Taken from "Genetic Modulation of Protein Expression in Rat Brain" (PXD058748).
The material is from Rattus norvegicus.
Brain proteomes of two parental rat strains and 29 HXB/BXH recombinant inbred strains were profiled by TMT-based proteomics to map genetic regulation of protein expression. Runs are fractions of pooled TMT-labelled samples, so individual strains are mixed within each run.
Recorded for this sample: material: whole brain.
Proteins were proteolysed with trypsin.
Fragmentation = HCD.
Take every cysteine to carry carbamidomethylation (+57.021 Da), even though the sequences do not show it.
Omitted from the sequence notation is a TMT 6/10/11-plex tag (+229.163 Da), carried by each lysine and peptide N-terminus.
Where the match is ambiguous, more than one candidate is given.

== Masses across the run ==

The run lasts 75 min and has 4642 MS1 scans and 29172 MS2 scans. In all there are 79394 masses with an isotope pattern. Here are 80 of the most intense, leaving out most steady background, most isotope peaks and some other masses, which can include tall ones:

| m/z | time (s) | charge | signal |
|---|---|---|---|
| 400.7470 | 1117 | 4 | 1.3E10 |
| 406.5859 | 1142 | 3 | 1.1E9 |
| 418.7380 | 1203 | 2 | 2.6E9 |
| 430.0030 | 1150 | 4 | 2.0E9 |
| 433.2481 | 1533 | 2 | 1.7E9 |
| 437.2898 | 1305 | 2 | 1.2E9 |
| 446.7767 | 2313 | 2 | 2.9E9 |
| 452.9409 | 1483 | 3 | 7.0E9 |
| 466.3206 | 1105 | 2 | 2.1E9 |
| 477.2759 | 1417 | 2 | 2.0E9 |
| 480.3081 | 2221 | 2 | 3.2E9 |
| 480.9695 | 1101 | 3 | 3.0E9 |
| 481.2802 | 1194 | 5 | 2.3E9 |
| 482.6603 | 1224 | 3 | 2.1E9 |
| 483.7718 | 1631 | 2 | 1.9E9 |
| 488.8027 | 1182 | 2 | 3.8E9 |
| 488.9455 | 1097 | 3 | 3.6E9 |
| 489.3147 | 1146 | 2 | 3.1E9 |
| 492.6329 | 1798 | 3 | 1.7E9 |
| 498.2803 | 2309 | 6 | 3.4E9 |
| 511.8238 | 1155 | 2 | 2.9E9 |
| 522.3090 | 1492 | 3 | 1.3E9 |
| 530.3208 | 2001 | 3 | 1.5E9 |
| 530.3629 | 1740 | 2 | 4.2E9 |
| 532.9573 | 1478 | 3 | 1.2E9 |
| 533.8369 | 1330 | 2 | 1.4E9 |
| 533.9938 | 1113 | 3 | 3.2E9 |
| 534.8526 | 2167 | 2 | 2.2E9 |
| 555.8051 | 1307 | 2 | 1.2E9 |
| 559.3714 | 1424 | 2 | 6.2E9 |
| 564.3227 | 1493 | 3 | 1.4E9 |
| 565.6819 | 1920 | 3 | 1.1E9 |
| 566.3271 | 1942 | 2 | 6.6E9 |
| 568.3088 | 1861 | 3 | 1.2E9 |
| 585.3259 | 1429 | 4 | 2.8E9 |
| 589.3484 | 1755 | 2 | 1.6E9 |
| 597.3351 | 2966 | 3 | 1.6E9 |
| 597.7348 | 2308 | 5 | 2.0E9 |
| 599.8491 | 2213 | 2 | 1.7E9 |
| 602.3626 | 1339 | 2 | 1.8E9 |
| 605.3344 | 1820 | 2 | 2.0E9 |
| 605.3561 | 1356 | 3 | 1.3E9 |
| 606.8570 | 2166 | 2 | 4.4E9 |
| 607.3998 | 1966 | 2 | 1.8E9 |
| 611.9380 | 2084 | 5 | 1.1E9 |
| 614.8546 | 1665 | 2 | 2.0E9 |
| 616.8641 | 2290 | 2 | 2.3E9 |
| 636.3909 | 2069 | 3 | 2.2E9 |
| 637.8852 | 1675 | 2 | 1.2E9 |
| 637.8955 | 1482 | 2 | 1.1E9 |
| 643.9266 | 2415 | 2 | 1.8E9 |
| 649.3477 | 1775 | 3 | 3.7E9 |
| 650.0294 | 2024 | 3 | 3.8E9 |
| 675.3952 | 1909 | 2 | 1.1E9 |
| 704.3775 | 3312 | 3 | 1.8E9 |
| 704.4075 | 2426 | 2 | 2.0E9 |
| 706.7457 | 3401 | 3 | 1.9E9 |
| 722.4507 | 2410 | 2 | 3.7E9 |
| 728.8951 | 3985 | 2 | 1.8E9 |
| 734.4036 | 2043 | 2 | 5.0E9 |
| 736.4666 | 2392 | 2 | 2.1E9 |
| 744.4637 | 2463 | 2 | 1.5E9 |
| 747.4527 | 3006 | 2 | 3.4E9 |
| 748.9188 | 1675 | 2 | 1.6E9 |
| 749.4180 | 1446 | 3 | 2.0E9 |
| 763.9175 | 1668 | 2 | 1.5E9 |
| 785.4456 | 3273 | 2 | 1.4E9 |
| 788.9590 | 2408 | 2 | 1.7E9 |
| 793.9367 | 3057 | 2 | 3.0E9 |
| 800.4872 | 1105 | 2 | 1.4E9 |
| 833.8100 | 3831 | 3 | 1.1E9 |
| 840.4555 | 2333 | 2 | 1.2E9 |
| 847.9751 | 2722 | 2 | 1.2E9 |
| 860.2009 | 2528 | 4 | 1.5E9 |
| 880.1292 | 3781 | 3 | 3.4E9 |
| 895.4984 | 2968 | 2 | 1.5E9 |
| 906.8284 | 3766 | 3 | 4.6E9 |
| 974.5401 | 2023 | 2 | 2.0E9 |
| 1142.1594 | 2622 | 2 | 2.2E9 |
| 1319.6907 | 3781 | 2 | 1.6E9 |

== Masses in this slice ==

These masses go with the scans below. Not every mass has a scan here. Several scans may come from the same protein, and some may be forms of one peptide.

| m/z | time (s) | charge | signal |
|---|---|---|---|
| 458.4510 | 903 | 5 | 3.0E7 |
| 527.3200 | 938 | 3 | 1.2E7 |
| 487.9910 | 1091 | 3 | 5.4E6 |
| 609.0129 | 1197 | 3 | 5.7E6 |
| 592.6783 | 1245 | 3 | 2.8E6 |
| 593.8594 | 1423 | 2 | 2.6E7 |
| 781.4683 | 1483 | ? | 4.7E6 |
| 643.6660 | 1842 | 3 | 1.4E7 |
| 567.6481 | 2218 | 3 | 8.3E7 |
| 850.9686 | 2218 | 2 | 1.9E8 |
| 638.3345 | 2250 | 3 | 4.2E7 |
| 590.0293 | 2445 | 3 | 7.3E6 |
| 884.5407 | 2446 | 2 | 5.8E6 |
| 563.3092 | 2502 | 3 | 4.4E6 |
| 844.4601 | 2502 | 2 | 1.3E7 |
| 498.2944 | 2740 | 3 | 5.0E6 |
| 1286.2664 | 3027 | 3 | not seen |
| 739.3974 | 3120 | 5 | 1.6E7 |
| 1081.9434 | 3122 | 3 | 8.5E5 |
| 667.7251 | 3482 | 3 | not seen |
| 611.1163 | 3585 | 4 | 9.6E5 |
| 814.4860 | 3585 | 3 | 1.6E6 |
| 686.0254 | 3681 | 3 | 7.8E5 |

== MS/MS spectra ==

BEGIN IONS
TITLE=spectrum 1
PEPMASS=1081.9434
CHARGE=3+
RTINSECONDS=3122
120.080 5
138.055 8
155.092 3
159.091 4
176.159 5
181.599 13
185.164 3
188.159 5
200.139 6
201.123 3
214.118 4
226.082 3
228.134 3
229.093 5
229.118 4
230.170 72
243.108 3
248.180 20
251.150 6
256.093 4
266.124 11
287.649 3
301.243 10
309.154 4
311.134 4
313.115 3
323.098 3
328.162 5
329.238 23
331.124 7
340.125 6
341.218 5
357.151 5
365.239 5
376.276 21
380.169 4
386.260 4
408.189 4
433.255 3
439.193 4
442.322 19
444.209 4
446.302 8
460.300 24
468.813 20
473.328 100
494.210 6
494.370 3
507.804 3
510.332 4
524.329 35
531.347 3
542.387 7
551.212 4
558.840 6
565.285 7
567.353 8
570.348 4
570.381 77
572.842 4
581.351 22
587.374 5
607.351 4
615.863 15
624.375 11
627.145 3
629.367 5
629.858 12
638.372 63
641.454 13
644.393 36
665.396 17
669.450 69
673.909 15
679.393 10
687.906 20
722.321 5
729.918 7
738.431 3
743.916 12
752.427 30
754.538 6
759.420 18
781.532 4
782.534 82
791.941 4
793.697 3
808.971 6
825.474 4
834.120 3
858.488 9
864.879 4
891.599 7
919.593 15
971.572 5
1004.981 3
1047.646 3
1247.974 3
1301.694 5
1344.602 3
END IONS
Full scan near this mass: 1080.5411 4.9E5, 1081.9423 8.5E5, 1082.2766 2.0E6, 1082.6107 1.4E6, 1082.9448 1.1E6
Peptide candidates:
  VLQVLHQNNVELVNIGGTDIVDGNPK (prob. 0.99)
Peak assignments:
int QV-CO	200.139
int VE-CO	201.123
int NV	214.118
int QV	228.134
int NN	229.093
int VE	229.118
tag ion	230.170
int QN	243.108
int LH	251.150
int HQ	266.124
a1	301.243
int NNV	328.162
b1	329.238
int GGTD	331.124
int LQV	341.218
int QNN	357.151
y1	376.276
int HQN	380.169
b2	442.322
b6 2+	460.300
y2	473.328
int HQNN	494.210
b7 2+	524.329
a3	542.387
y3-NH3	570.348
b3	570.381
b8-NH3 2+	572.842
b8 2+	581.351
y3	587.374
b9-H2O 2+	629.367
b9-NH3 2+	629.858
b9 2+	638.372
a4	641.454
y4	644.393
b4	669.450
b10-NH3 2+	679.393
b10 2+	687.906
b11-NH3 2+	743.916
b11 2+	752.427
a5	754.538
y5	759.420
b5	782.534
b12 2+	808.971
y6	858.488
a6	891.599
b6	919.593
y7	971.572
b7	1047.646
y11	1301.694

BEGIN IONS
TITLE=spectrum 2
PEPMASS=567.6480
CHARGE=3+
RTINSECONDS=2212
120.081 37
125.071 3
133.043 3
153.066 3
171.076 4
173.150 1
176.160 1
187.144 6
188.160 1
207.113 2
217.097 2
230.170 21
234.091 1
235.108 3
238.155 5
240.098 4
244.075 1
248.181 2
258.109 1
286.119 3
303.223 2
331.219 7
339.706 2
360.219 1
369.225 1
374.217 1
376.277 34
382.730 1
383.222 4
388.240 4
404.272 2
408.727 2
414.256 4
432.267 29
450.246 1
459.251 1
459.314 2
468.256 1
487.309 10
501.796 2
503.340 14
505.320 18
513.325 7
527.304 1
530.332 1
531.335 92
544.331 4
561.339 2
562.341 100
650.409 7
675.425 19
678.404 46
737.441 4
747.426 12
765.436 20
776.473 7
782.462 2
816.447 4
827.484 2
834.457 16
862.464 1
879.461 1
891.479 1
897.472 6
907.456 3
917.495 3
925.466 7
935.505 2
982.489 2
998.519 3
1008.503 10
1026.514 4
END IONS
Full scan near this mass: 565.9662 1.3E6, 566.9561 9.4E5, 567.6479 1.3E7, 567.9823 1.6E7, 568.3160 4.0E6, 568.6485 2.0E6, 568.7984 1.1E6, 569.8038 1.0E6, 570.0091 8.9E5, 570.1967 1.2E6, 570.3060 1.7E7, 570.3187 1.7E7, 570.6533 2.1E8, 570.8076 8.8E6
Peptide candidates:
  TTVFSCTLGEK (prob. 0.99)
Peak assignments:
imm. F	120.081
imm. C(cam)	133.043
int FS-CO	207.113
int FS-H2O	217.097
tag ion	230.170
int FS	235.108
a1	303.223
b1	331.219
y1	376.277
a2	404.272
b2-H2O	414.256
b2	432.267
y2-H2O	487.309
a3	503.340
y2	505.320
b3-H2O	513.325
b3	531.335
y3-H2O	544.331
y3	562.341
a4	650.409
y4	675.425
b4	678.404
a5	737.441
b5-H2O	747.426
b5	765.436
y5	776.473
a6	897.472
b6-H2O	907.456
b6	925.466
a7	998.519
b7-H2O	1008.503
b7	1026.514

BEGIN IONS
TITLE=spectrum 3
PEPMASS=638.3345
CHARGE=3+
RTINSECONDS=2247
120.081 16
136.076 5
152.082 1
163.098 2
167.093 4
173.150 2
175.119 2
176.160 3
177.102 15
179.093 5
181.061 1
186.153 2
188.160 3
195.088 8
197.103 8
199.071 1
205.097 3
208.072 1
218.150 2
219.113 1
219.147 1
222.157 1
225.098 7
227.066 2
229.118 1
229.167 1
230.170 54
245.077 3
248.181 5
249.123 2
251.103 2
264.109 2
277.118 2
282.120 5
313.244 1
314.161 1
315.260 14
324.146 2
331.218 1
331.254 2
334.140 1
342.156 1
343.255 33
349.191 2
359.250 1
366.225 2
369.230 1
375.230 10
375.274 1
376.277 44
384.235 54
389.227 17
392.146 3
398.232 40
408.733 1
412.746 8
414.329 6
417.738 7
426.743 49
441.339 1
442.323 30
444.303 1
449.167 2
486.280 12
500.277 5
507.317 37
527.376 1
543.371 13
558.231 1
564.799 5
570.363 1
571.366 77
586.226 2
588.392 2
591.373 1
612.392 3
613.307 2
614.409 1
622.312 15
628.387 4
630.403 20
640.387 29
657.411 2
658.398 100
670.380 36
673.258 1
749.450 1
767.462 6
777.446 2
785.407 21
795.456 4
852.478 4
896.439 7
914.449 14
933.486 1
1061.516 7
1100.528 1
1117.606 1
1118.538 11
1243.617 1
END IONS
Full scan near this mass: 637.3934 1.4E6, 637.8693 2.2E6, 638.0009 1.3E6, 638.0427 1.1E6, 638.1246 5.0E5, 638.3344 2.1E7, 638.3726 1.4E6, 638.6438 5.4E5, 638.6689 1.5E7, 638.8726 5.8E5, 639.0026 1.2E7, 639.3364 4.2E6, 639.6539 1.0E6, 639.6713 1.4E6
Peptide candidates:
  LVESHGFEDYMK (prob. 0.99)
Peak assignments:
imm. F	120.081
imm. Y	136.076
int HG-CO	167.093
int GF-CO	177.102
int HG	195.088
int SH-CO	197.103
int GF	205.097
int SH	225.098
int ED-H2O	227.066
int VE	229.118
tag ion	230.170
int ED	245.077
int FE-CO	249.123
int SHG-H2O	264.109
int FE	277.118
int SHG	282.120
a1	315.260
int GFE	334.140
int HGF	342.156
b1	343.255
y1-NH3	359.250
y1	376.277
b5-H2O 2+	389.227
int FED	392.146
b5 2+	398.232
a2	414.329
b6-H2O 2+	417.738
b6 2+	426.743
b2	442.323
int GFED	449.167
b7 2+	500.277
y2	507.317
a3	543.371
b8 2+	564.799
b3	571.366
b9-H2O 2+	613.307
b9 2+	622.312
a4	630.403
b4-H2O	640.387
b4	658.398
y3	670.380
a5	767.462
b5-H2O	777.446
y4	785.407
b5	795.456
b6	852.478
y5-H2O	896.439
y5	914.449
y6	1061.516
y7-H2O	1100.528
y7	1118.538
b9	1243.617

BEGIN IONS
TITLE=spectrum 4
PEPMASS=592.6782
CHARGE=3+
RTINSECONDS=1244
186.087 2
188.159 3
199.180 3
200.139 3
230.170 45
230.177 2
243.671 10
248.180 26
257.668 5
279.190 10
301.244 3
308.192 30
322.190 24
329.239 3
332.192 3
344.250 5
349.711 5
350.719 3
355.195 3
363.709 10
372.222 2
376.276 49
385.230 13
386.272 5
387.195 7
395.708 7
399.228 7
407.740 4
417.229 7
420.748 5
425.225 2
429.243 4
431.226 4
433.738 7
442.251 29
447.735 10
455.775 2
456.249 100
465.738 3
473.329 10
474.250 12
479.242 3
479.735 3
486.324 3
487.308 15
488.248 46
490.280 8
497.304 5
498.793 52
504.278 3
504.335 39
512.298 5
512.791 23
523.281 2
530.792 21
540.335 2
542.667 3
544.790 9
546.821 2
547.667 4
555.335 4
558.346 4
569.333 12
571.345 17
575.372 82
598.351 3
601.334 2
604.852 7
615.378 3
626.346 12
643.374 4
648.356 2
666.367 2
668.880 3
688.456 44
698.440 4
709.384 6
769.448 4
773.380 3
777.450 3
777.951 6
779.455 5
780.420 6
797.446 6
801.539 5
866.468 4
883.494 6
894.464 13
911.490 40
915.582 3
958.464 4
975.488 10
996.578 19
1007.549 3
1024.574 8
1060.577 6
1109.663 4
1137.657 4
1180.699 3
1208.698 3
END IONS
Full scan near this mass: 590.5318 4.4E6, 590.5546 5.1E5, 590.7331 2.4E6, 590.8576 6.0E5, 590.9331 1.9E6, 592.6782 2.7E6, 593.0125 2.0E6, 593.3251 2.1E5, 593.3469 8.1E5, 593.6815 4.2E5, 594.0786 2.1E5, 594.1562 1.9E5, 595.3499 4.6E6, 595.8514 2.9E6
Peptide candidates:
  RQEM(+15.99)ANILAQK (prob. 0.99)
Peak assignments:
tag ion	230.170
b2 2+	257.668
b3 2+	322.190
y1	376.276
b1	386.272
b4-NH3 2+	387.195
b4 2+	395.708
b5 2+	431.226
b6-H2O 2+	479.242
b6-NH3 2+	479.735
y2-H2O	486.324
y2-NH3	487.308
b6 2+	488.248
b2-NH3	497.304
y2	504.335
b7 2+	544.790
y3-NH3	558.346
precursor-CH4SO 3+	571.345
y3	575.372
b8 2+	601.334
a3	615.378
b3-NH3	626.346
b3	643.374
y4	688.456
b4-NH3	773.380
b5-CH4SO	797.446
y5	801.539
b6-CH4SO	911.490
y6	915.582
b6-NH3	958.464
b6	975.488
b7-CH4SO	1024.574
b8-CH4SO	1137.657
b9-CH4SO	1208.698

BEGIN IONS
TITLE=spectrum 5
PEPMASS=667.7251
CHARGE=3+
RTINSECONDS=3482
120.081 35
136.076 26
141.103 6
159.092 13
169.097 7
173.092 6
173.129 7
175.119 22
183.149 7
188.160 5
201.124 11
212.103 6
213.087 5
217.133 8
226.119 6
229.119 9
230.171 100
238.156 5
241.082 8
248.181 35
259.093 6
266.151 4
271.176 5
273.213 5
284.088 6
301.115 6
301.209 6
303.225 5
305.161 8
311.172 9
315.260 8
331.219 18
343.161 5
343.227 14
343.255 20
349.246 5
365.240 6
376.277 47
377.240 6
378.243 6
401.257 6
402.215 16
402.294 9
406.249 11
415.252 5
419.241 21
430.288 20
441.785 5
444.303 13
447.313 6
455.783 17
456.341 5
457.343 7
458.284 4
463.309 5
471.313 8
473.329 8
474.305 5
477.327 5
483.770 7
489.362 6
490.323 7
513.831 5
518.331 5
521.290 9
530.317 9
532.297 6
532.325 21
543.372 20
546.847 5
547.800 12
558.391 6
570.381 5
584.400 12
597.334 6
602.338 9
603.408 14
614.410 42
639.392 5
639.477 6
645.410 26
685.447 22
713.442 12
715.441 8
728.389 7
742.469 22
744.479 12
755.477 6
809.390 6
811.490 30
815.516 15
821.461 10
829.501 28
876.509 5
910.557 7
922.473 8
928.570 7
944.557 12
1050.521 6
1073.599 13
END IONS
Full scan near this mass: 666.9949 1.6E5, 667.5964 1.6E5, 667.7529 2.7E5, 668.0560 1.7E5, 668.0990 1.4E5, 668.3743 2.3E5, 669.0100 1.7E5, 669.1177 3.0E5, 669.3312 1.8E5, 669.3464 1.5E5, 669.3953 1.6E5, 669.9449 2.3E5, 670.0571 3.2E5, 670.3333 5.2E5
Peptide candidates:
  TIVAAGSVEEAVILPFR (prob. 0.99)
Peak assignments:
imm. F	120.081
y1	175.119
tag ion	230.171
a1	303.225
y2-NH3	305.161
b1	331.219
y3-NH3	402.215
y3	419.241
b2	444.303
y4	532.325
b3	543.372
b4	614.410
y5	645.410
b5	685.447
b6	742.469
y6	744.479
b7-H2O	811.490
y7	815.516
b7	829.501
b8-H2O	910.557
b8	928.570
y8	944.557
y9	1073.599

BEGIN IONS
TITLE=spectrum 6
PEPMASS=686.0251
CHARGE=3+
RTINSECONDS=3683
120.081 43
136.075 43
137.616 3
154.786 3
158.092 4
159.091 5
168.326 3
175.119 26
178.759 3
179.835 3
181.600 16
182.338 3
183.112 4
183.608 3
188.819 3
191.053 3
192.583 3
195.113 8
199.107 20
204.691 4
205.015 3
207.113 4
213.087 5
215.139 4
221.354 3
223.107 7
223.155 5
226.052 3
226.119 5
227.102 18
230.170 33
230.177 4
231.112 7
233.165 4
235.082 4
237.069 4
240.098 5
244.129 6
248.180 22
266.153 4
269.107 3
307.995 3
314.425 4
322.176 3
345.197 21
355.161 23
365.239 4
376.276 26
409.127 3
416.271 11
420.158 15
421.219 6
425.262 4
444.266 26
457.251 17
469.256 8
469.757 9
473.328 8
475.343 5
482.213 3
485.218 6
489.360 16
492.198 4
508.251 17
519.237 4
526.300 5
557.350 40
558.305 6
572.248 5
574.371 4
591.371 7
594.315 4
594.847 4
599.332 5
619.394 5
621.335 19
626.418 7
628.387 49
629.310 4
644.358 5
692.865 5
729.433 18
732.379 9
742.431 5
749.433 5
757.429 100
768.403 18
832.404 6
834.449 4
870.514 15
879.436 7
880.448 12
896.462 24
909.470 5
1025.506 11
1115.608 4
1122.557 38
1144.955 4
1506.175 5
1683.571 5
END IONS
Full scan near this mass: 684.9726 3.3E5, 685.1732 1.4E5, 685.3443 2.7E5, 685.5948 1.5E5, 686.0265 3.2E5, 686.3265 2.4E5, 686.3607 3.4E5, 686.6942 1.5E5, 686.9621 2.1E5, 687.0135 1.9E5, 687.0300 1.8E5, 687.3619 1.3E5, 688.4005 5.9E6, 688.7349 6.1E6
Peptide candidates:
  DVLAEIPEQFLSYM(+15.99)R (prob. 0.99)
Peak assignments:
imm. F	120.081
imm. Y	136.075
y1-NH3	158.092
y1	175.119
tag ion	230.170
b1	345.197
int PEQ	355.161
a2	416.271
y3-CH4SO	421.219
b2	444.266
y3	485.218
y4-CH4SO	508.251
b3	557.350
y4	572.248
y5-CH4SO	621.335
b4	628.387
a5	729.433
b5	757.429
y6-CH4SO	768.403
y6	832.404
b6	870.514
y7-CH4SO	896.462
y8-CH4SO	1025.506
y9-CH4SO	1122.557

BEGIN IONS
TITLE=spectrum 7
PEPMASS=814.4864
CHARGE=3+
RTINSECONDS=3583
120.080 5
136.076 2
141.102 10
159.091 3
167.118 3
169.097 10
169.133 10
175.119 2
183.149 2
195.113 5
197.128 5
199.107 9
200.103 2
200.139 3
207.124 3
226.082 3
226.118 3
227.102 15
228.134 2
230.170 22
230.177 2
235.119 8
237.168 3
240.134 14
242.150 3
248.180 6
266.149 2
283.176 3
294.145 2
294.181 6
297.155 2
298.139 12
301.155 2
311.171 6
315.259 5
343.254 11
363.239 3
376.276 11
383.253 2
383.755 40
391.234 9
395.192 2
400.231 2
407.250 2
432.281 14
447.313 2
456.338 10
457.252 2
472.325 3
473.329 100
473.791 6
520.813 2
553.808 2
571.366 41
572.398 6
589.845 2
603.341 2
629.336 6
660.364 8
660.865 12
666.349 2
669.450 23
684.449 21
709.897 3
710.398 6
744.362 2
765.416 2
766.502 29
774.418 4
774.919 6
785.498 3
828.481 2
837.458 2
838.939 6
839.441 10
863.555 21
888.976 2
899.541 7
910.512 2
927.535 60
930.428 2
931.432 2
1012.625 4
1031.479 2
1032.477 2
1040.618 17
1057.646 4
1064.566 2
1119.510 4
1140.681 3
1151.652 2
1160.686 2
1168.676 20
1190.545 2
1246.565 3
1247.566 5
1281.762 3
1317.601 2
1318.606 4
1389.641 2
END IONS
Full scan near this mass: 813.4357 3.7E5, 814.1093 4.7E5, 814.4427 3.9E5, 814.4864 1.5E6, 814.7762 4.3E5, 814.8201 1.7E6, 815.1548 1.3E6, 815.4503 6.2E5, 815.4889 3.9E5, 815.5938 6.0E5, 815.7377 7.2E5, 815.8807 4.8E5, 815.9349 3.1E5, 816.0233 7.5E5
Peptide candidates:
  LLDLENIQIPEAPPPVPK (prob. 0.99)
Peak assignments:
int AP-CO	141.102
int PP-CO	167.118
int AP	169.097
int PV-CO	169.133
int PP	195.113
int PV	197.128
int PE-CO	199.107
int NI-CO	200.139
int PE	227.102
int NI	228.134
tag ion	230.170
y2 2+	237.168
int IQ	242.150
int APP	266.149
int PPV	294.181
int PEA	298.139
a1	315.259
b1	343.254
y1	376.276
y5 2+	383.755
int PPPV	391.234
int PEAP	395.192
y6 2+	432.281
b2	456.338
y2	473.329
b3	571.366
y3	572.398
y4	669.450
b4	684.449
y5	766.502
y6	863.555
a6	899.541
b6-NH3	910.512
b6	927.535
a7	1012.625
b7	1040.618
a8	1140.681
b8-NH3	1151.652
y9	1160.686
b8	1168.676
b9	1281.762

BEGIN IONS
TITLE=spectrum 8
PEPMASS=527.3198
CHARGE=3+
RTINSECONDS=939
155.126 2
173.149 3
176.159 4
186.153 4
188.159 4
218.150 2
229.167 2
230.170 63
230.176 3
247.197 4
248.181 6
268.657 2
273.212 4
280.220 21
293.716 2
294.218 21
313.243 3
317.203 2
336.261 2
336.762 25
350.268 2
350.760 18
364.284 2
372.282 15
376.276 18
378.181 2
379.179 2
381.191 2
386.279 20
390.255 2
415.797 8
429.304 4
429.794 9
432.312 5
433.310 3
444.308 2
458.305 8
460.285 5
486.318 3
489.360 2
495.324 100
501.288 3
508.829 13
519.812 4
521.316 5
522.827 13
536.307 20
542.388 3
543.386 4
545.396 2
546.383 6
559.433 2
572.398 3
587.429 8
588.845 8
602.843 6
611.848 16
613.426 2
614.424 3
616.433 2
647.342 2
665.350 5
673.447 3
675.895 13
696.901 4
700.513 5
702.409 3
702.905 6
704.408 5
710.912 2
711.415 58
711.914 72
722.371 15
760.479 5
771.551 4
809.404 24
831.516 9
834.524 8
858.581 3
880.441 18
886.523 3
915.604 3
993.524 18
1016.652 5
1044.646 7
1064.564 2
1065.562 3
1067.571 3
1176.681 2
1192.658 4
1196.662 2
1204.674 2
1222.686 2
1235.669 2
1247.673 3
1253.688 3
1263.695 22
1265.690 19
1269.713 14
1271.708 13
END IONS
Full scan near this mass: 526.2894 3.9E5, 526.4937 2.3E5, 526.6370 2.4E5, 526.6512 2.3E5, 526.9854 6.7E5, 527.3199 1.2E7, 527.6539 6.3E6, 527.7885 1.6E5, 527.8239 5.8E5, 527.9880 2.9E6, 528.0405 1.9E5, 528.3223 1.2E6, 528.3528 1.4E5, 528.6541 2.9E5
Peptide candidates:
  KLASGECK (prob. 0.99)
Peak assignments:
tag ion	230.170
y2 2+	268.657
b1 2+	294.218
b2 2+	350.760
y1	376.276
b3 2+	386.279
b4 2+	429.794
b5 2+	458.305
precursor-H2O 3+	521.316
b6 2+	522.827
y2	536.307
a1	559.433
b1	587.429
b7 2+	602.843
y3-H2O	647.342
y3	665.350
b2	700.513
y4	722.371
b3	771.551
y5	809.404
b4	858.581
y6	880.441
b5	915.604
y7	993.524
a6	1016.652
b6	1044.646
a7	1176.681
b7	1204.674

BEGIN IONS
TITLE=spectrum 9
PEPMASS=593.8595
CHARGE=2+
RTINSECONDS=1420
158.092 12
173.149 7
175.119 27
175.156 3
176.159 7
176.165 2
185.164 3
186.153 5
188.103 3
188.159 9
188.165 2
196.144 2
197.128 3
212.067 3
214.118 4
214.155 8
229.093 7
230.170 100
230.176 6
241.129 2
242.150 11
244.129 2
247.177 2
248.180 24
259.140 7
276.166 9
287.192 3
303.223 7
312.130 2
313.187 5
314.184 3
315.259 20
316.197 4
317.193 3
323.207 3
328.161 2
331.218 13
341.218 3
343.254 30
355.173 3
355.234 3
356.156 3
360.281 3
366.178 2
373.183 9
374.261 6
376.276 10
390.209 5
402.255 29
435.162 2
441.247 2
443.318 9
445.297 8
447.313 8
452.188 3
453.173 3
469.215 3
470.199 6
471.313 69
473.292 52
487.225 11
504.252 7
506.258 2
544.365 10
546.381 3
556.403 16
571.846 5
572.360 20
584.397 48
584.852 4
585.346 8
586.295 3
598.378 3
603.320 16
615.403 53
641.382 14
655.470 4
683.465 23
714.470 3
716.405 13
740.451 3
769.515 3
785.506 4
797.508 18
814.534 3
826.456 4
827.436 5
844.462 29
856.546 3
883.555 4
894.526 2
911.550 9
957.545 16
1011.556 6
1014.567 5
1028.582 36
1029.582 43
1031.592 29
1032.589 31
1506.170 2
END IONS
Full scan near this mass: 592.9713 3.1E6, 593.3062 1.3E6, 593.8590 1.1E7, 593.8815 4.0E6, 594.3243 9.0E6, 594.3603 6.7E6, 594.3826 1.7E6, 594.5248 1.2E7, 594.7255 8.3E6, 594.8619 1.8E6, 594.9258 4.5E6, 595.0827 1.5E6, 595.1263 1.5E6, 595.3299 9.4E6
Peptide candidates:
  LQIVNNTR (prob. 0.99)
Peak assignments:
y1-NH3	158.092
y1	175.119
tag ion	230.170
y2-NH3	259.140
y2	276.166
a1	315.259
int VNN	328.161
int QIV	341.218
b1	343.254
y3-NH3	373.183
y3	390.209
int IVNN	441.247
a2	443.318
b2	471.313
y4-NH3	487.225
y4	504.252
a3	556.403
b3	584.397
precursor-H2O 2+	584.852
precursor-NH3 2+	585.346
y5-NH3	586.295
y5	603.320
a4	655.470
b4	683.465
y6	716.405
a5	769.515
b5	797.508
y7-H2O	826.456
y7-NH3	827.436
y7	844.462
a6	883.555
b6-NH3	894.526
b6	911.550

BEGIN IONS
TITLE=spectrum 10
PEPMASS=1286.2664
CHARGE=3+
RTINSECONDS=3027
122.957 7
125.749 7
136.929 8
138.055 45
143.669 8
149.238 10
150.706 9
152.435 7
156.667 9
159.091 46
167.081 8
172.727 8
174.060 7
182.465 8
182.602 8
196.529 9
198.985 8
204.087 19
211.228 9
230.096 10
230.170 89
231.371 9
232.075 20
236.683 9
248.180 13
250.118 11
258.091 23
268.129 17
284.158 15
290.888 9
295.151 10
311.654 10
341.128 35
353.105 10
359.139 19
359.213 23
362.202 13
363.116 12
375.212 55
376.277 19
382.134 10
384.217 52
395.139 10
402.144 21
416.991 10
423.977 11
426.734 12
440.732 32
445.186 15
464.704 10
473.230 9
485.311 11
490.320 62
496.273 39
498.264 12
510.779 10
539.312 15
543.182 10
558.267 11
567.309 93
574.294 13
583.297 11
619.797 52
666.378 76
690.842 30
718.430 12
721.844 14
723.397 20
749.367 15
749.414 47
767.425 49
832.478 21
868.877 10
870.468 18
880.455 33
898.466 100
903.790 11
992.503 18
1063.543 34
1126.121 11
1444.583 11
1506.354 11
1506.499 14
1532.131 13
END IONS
Peptide candidates:
  EHAVTMPCTWVMACAYAPSGCAIACGGLDNK (prob. 0.90)
Peak assignments:
imm. W	159.091
int PC-CO	230.096
tag ion	230.170
int AC	232.075
int PC	258.091
b3 2+	284.158
int PCT-H2O	341.128
int PCT	359.139
b1	359.213
int MAC	363.116
b5-H2O 2+	375.212
y1	376.277
b5 2+	384.217
int CAY	395.139
int PSGC	402.144
b6-H2O 2+	440.732
y2	490.320
b2	496.273
b7 2+	498.264
a3	539.312
b3	567.309
b9-H2O 2+	619.797
b4	666.378
y4	718.430
b10 2+	721.844
b5-H2O	749.414
b5	767.425
y6	832.478
a6	870.468
b6-H2O	880.455
b6	898.466
y7	992.503
y8	1063.543

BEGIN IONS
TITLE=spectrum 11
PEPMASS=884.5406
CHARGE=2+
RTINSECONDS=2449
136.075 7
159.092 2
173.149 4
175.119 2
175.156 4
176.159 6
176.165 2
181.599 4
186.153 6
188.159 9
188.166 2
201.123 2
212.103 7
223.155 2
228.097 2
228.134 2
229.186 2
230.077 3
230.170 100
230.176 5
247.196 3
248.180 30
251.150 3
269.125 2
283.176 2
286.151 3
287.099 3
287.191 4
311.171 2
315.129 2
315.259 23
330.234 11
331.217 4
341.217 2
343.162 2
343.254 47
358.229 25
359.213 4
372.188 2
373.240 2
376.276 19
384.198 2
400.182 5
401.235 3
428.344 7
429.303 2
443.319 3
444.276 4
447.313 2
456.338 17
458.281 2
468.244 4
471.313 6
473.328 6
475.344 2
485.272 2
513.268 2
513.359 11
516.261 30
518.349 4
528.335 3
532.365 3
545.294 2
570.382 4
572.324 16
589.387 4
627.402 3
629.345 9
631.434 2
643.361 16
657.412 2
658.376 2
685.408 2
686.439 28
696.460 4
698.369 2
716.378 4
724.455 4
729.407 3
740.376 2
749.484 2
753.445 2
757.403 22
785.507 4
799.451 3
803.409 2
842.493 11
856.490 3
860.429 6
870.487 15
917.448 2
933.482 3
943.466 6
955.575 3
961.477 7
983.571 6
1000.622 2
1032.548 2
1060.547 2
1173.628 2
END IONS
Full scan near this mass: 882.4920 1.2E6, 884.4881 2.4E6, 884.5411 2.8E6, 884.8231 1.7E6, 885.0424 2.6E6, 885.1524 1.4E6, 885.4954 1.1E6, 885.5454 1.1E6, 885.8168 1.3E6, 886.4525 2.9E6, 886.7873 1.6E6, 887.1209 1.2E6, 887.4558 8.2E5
Peptide candidates:
  QIGDNLIVPGGVK (prob. 0.99)
Peak assignments:
int PGG	212.103
tag ion	230.170
int GDN	287.099
int VPGG	311.171
a1	330.234
int NLI	341.217
int DNL	343.162
b1	358.229
y1	376.276
int IGDN	400.182
a2	443.319
b2	471.313
y2	475.344
b3	528.335
y3	532.365
y4	589.387
b4	643.361
y5	686.439
a5	729.407
b5-NH3	740.376
b5	757.403
y6	785.507
a6	842.493
b6	870.487
a7	955.575
b7	983.571

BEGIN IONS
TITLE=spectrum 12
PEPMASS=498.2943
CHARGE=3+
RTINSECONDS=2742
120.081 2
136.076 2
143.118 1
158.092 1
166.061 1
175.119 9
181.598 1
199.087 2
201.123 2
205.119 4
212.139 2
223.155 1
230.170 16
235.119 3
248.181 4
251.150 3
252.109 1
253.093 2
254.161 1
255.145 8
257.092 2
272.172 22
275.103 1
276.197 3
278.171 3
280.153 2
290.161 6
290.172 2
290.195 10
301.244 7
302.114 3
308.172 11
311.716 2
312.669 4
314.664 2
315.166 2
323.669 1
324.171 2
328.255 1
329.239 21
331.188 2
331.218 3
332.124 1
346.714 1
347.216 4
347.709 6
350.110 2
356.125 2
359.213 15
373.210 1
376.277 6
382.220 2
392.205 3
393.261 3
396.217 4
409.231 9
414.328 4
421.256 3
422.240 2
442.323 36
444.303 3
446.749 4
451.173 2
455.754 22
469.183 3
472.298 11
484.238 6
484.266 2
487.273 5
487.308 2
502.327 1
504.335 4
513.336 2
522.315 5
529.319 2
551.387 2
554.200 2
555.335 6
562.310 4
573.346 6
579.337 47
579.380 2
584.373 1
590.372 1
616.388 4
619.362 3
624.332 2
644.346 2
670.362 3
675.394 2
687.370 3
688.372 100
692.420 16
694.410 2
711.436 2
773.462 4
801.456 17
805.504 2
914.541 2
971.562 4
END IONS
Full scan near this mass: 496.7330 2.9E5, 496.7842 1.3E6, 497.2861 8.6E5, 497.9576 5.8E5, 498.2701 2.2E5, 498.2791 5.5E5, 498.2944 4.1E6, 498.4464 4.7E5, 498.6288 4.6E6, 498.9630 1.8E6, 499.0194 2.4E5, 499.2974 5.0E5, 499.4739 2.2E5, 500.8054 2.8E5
Peptide candidates:
  ELTDLLGLHPR (prob. 0.99)
Peak assignments:
y1-NH3	158.092
y1	175.119
y3 2+	205.119
int LH-CO	223.155
tag ion	230.170
int HP	235.119
int LH	251.150
y2-H2O	254.161
y2-NH3	255.145
y2	272.172
y5 2+	290.172
int GLH	308.172
a1	331.218
y6 2+	346.714
b1	359.213
y3-NH3	392.205
y3	409.231
int LGLH	421.256
a2	444.303
b2	472.298
y4	522.315
b3-H2O	555.335
y5-NH3	562.310
b3	573.346
y5	579.337
b4-H2O	670.362
y6-NH3	675.394
b4	688.372
y6	692.420
a5	773.462
b5	801.456
y7	805.504
b6	914.541
b7	971.562

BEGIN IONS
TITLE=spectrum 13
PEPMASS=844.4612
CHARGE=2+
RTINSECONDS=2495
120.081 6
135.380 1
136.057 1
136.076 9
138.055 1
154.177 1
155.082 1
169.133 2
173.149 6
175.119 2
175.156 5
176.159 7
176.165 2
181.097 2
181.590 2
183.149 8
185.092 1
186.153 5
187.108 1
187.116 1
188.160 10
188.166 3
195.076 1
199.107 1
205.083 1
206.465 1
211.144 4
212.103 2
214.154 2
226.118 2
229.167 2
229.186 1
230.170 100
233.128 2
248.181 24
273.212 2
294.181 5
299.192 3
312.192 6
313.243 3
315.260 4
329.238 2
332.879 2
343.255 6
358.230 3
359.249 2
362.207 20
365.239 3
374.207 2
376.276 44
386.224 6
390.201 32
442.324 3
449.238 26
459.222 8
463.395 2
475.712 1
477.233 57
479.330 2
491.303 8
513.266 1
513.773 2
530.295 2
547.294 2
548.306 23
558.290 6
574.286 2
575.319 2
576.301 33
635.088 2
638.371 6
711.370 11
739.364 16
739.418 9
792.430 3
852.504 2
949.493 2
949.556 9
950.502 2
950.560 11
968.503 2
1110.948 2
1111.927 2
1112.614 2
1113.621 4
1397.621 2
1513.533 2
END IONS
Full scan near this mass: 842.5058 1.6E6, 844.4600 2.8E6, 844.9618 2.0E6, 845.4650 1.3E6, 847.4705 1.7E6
Peptide candidates:
  CSVYPLTFDK (prob. 0.99)
Peak assignments:
imm. F	120.081
imm. Y	136.076
int PL-CO	183.149
int SV	187.108
int PL	211.144
tag ion	230.170
int PLT-H2O	294.181
int PLT	312.192
y1-NH3	359.249
a1	362.207
int YPL	374.207
y1	376.276
b1	390.201
a2	449.238
b2-H2O	459.222
b2	477.233
y2	491.303
a3	548.306
b3-H2O	558.290
int PLTFD	574.286
b3	576.301
y3	638.371
a4	711.370
b4	739.364
y4	739.418
y5	852.504
b6	949.493
y6	949.556
b6 iso1	950.502
y6 iso1	950.560
y7	1112.614

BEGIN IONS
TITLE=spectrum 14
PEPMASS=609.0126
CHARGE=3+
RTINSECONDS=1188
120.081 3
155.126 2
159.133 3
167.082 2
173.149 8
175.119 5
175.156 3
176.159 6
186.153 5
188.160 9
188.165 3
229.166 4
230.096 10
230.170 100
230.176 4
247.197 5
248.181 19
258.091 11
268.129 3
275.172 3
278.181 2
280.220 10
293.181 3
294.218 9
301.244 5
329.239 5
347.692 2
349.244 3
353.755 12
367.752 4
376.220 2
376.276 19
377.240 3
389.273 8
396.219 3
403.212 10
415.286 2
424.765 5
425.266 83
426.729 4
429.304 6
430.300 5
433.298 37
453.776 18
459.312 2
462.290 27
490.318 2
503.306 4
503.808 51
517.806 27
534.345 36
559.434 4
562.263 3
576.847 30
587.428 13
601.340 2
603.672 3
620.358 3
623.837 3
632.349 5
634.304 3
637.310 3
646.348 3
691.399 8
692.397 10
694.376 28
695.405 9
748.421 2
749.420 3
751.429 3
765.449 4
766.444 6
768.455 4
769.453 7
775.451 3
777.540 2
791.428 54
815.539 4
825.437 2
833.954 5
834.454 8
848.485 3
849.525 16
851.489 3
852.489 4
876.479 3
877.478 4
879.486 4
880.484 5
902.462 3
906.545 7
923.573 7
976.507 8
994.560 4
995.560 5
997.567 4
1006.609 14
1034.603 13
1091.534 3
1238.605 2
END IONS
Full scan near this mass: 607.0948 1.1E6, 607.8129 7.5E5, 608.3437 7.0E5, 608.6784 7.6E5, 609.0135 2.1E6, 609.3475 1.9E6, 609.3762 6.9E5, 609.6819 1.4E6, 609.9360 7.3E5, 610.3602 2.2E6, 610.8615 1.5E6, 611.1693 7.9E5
Peptide candidates:
  KFDGQPCTGK (prob. 0.99)
Peak assignments:
imm. F	120.081
int PC-CO	230.096
tag ion	230.170
int PC	258.091
b1 2+	294.218
y4 2+	347.692
b2 2+	367.752
y1	376.276
y5 2+	396.219
y2-H2O	415.286
b3 2+	425.266
y2	433.298
b4 2+	453.776
b5 2+	517.806
y3	534.345
a1	559.434
b1	587.428
b7 2+	646.348
y4	694.376
y5	791.428
b3	849.525
y6-NH3	902.462
b4	906.545
y7	976.507
a5	1006.609
b5	1034.603
y8	1091.534
y9	1238.605

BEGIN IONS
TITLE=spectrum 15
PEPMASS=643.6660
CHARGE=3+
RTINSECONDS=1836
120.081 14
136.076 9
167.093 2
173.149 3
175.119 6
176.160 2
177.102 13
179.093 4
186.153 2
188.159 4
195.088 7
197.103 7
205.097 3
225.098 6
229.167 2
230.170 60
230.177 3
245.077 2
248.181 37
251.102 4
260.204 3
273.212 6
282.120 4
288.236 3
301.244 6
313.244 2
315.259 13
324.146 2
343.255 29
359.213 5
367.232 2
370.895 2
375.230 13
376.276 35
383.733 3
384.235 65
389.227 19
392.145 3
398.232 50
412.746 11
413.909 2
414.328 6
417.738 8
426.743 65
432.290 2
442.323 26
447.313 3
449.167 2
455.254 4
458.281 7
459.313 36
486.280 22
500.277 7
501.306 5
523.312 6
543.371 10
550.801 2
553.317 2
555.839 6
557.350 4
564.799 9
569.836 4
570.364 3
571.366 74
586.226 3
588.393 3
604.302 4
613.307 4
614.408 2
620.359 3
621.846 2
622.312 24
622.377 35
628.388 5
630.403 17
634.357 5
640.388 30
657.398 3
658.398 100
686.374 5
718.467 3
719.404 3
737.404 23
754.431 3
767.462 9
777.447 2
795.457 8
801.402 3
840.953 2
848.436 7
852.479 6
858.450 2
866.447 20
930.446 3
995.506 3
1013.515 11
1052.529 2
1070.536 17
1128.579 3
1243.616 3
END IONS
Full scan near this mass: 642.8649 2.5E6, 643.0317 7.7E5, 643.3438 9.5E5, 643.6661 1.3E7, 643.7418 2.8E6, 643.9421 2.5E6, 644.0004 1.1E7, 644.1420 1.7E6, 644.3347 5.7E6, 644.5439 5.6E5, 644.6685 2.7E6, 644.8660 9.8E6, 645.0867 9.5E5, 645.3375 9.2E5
Against scan 3, this peptide measures about 15.99 Da heavier. Shared peaks include scan 3's b5 2+, b6, b6 2+, b7 2+, b8 2+, b9, b9 2+ and y1. Moved by the same mass: scan 3's y2 to 523.312, y3 to 686.374, y4 to 801.402, y5 to 930.446.
Peptide candidates:
  LVESHGFEDYM(+15.99)K (prob. 0.99)
Peak assignments:
imm. F	120.081
imm. Y	136.076
int HG-CO	167.093
int GF-CO	177.102
int HG	195.088
int SH-CO	197.103
int GF	205.097
int SH	225.098
tag ion	230.170
int ED	245.077
int SHG	282.120
a1	315.259
b1	343.255
y1	376.276
b5-H2O 2+	389.227
int FED	392.145
b5 2+	398.232
a2	414.328
b6-H2O 2+	417.738
b6 2+	426.743
b2	442.323
int GFED	449.167
y2-CH4SO	459.313
b7 2+	500.277
y2	523.312
a3	543.371
b8 2+	564.799
b3	571.366
b9-H2O 2+	613.307
b9 2+	622.312
y3-CH4SO	622.377
a4	630.403
b4-H2O	640.388
b4	658.398
y3	686.374
y4-CH4SO	737.404
a5	767.462
b5-H2O	777.447
b5	795.457
y4	801.402
b6	852.479
y5-CH4SO	866.447
y5	930.446
y6-CH4SO	1013.515
y7-CH4SO	1070.536
b9	1243.616

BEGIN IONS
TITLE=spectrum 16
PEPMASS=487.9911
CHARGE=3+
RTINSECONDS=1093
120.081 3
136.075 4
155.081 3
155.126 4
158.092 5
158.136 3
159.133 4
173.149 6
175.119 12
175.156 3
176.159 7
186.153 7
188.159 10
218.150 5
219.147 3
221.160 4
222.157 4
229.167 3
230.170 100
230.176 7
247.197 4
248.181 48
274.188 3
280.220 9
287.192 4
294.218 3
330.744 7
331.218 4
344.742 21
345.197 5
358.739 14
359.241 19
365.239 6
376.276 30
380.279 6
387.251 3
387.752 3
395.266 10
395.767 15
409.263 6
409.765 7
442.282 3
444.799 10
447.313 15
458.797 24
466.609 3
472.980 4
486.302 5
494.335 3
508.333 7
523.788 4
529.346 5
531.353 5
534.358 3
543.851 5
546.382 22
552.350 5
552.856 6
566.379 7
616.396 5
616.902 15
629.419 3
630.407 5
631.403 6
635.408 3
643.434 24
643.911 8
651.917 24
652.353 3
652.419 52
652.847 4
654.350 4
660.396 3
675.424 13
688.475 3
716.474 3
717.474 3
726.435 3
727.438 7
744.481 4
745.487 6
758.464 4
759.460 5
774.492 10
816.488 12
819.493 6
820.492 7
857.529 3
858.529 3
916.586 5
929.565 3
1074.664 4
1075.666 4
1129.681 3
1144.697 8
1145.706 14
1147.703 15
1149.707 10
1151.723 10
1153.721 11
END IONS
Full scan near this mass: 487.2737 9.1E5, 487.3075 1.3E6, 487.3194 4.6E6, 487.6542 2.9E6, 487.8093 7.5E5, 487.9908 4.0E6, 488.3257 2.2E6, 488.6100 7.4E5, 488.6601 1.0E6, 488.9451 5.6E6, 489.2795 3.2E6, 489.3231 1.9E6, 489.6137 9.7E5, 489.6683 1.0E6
Peptide candidates:
  TKVEVAK (prob. 0.99)
Peak assignments:
tag ion	230.170
b1	331.218
b2 2+	344.742
y1	376.276
y5 2+	387.752
y2	447.313
b4 2+	458.797
b5 2+	508.333
b6 2+	543.851
y3	546.382
y6 2+	566.379
y4	675.424
b2	688.475
y5	774.492
b4	916.586

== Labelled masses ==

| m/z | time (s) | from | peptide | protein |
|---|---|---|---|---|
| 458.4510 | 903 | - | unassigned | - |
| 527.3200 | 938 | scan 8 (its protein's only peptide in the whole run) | KLASGECK | Adam22 (rests on one peptide) |
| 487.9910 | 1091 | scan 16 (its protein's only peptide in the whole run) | TKVEVAK | Pick1 (rests on one peptide) |
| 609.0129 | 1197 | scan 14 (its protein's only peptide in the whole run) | KFDGQPCTGK | Cfp (rests on one peptide) |
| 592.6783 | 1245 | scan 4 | RQEM(+15.99)ANILAQK | a variant or close relative of Elmo2 |
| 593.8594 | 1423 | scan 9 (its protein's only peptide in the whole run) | LQIVNNTR | Src (or a close relative) (rests on one peptide) |
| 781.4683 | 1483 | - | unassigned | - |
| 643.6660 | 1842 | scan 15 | LVESHGFEDYM(+15.99)K | Fabp5 |
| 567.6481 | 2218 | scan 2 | TTVFSCTLGEK | Fabp5 |
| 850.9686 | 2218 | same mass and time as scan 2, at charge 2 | TTVFSCTLGEK | Fabp5 |
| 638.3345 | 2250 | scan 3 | LVESHGFEDYMK | Fabp5 |
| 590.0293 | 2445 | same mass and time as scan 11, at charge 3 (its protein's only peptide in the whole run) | QIGDNLIVPGGVK | Dpysl3 (rests on one peptide) |
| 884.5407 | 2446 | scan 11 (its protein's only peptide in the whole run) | QIGDNLIVPGGVK | Dpysl3 (rests on one peptide) |
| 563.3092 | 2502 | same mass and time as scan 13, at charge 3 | CSVYPLTFDK | Gnb5 |
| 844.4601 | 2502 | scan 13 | CSVYPLTFDK | Gnb5 |
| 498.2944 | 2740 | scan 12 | ELTDLLGLHPR | Utrn |
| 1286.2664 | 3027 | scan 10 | EHAVTMPCTWVMACAYAPSGCAIACGGLDNK | Gnb5 |
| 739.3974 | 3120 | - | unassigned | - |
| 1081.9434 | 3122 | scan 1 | VLQVLHQNNVELVNIGGTDIVDGNPK | Utrn |
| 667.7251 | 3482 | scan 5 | TIVAAGSVEEAVILPFR | Shank2 |
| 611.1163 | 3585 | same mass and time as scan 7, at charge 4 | LLDLENIQIPEAPPPVPK | Elmo2 |
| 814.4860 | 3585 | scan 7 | LLDLENIQIPEAPPPVPK | Elmo2 |
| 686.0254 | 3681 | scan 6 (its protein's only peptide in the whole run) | DVLAEIPEQFLSYM(+15.99)R | Cpne8 (rests on one peptide) |

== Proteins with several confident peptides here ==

- Scans 1 and 12: 2 peptides of Utrophin (Utrn, G3V7L1). These scans cover residues 96-121 and 844-854 of its 3419 residues.
- Scans 2, 3 and 15: 2 peptides of Fatty acid-binding protein 5 (Fabp5, P55053). These scans cover residues 13-24 and 62-72 of its 135 residues.
- Scans 4 and 7: 2 peptides of Engulfment and cell motility 2 (Elmo2, A0A8I6G6K9) or of its close relatives.
- Scans 10 and 13: 2 peptides of Guanine nucleotide-binding protein subunit beta-5 (Gnb5, P62882). These scans cover residues 98-138 of its 353 residues.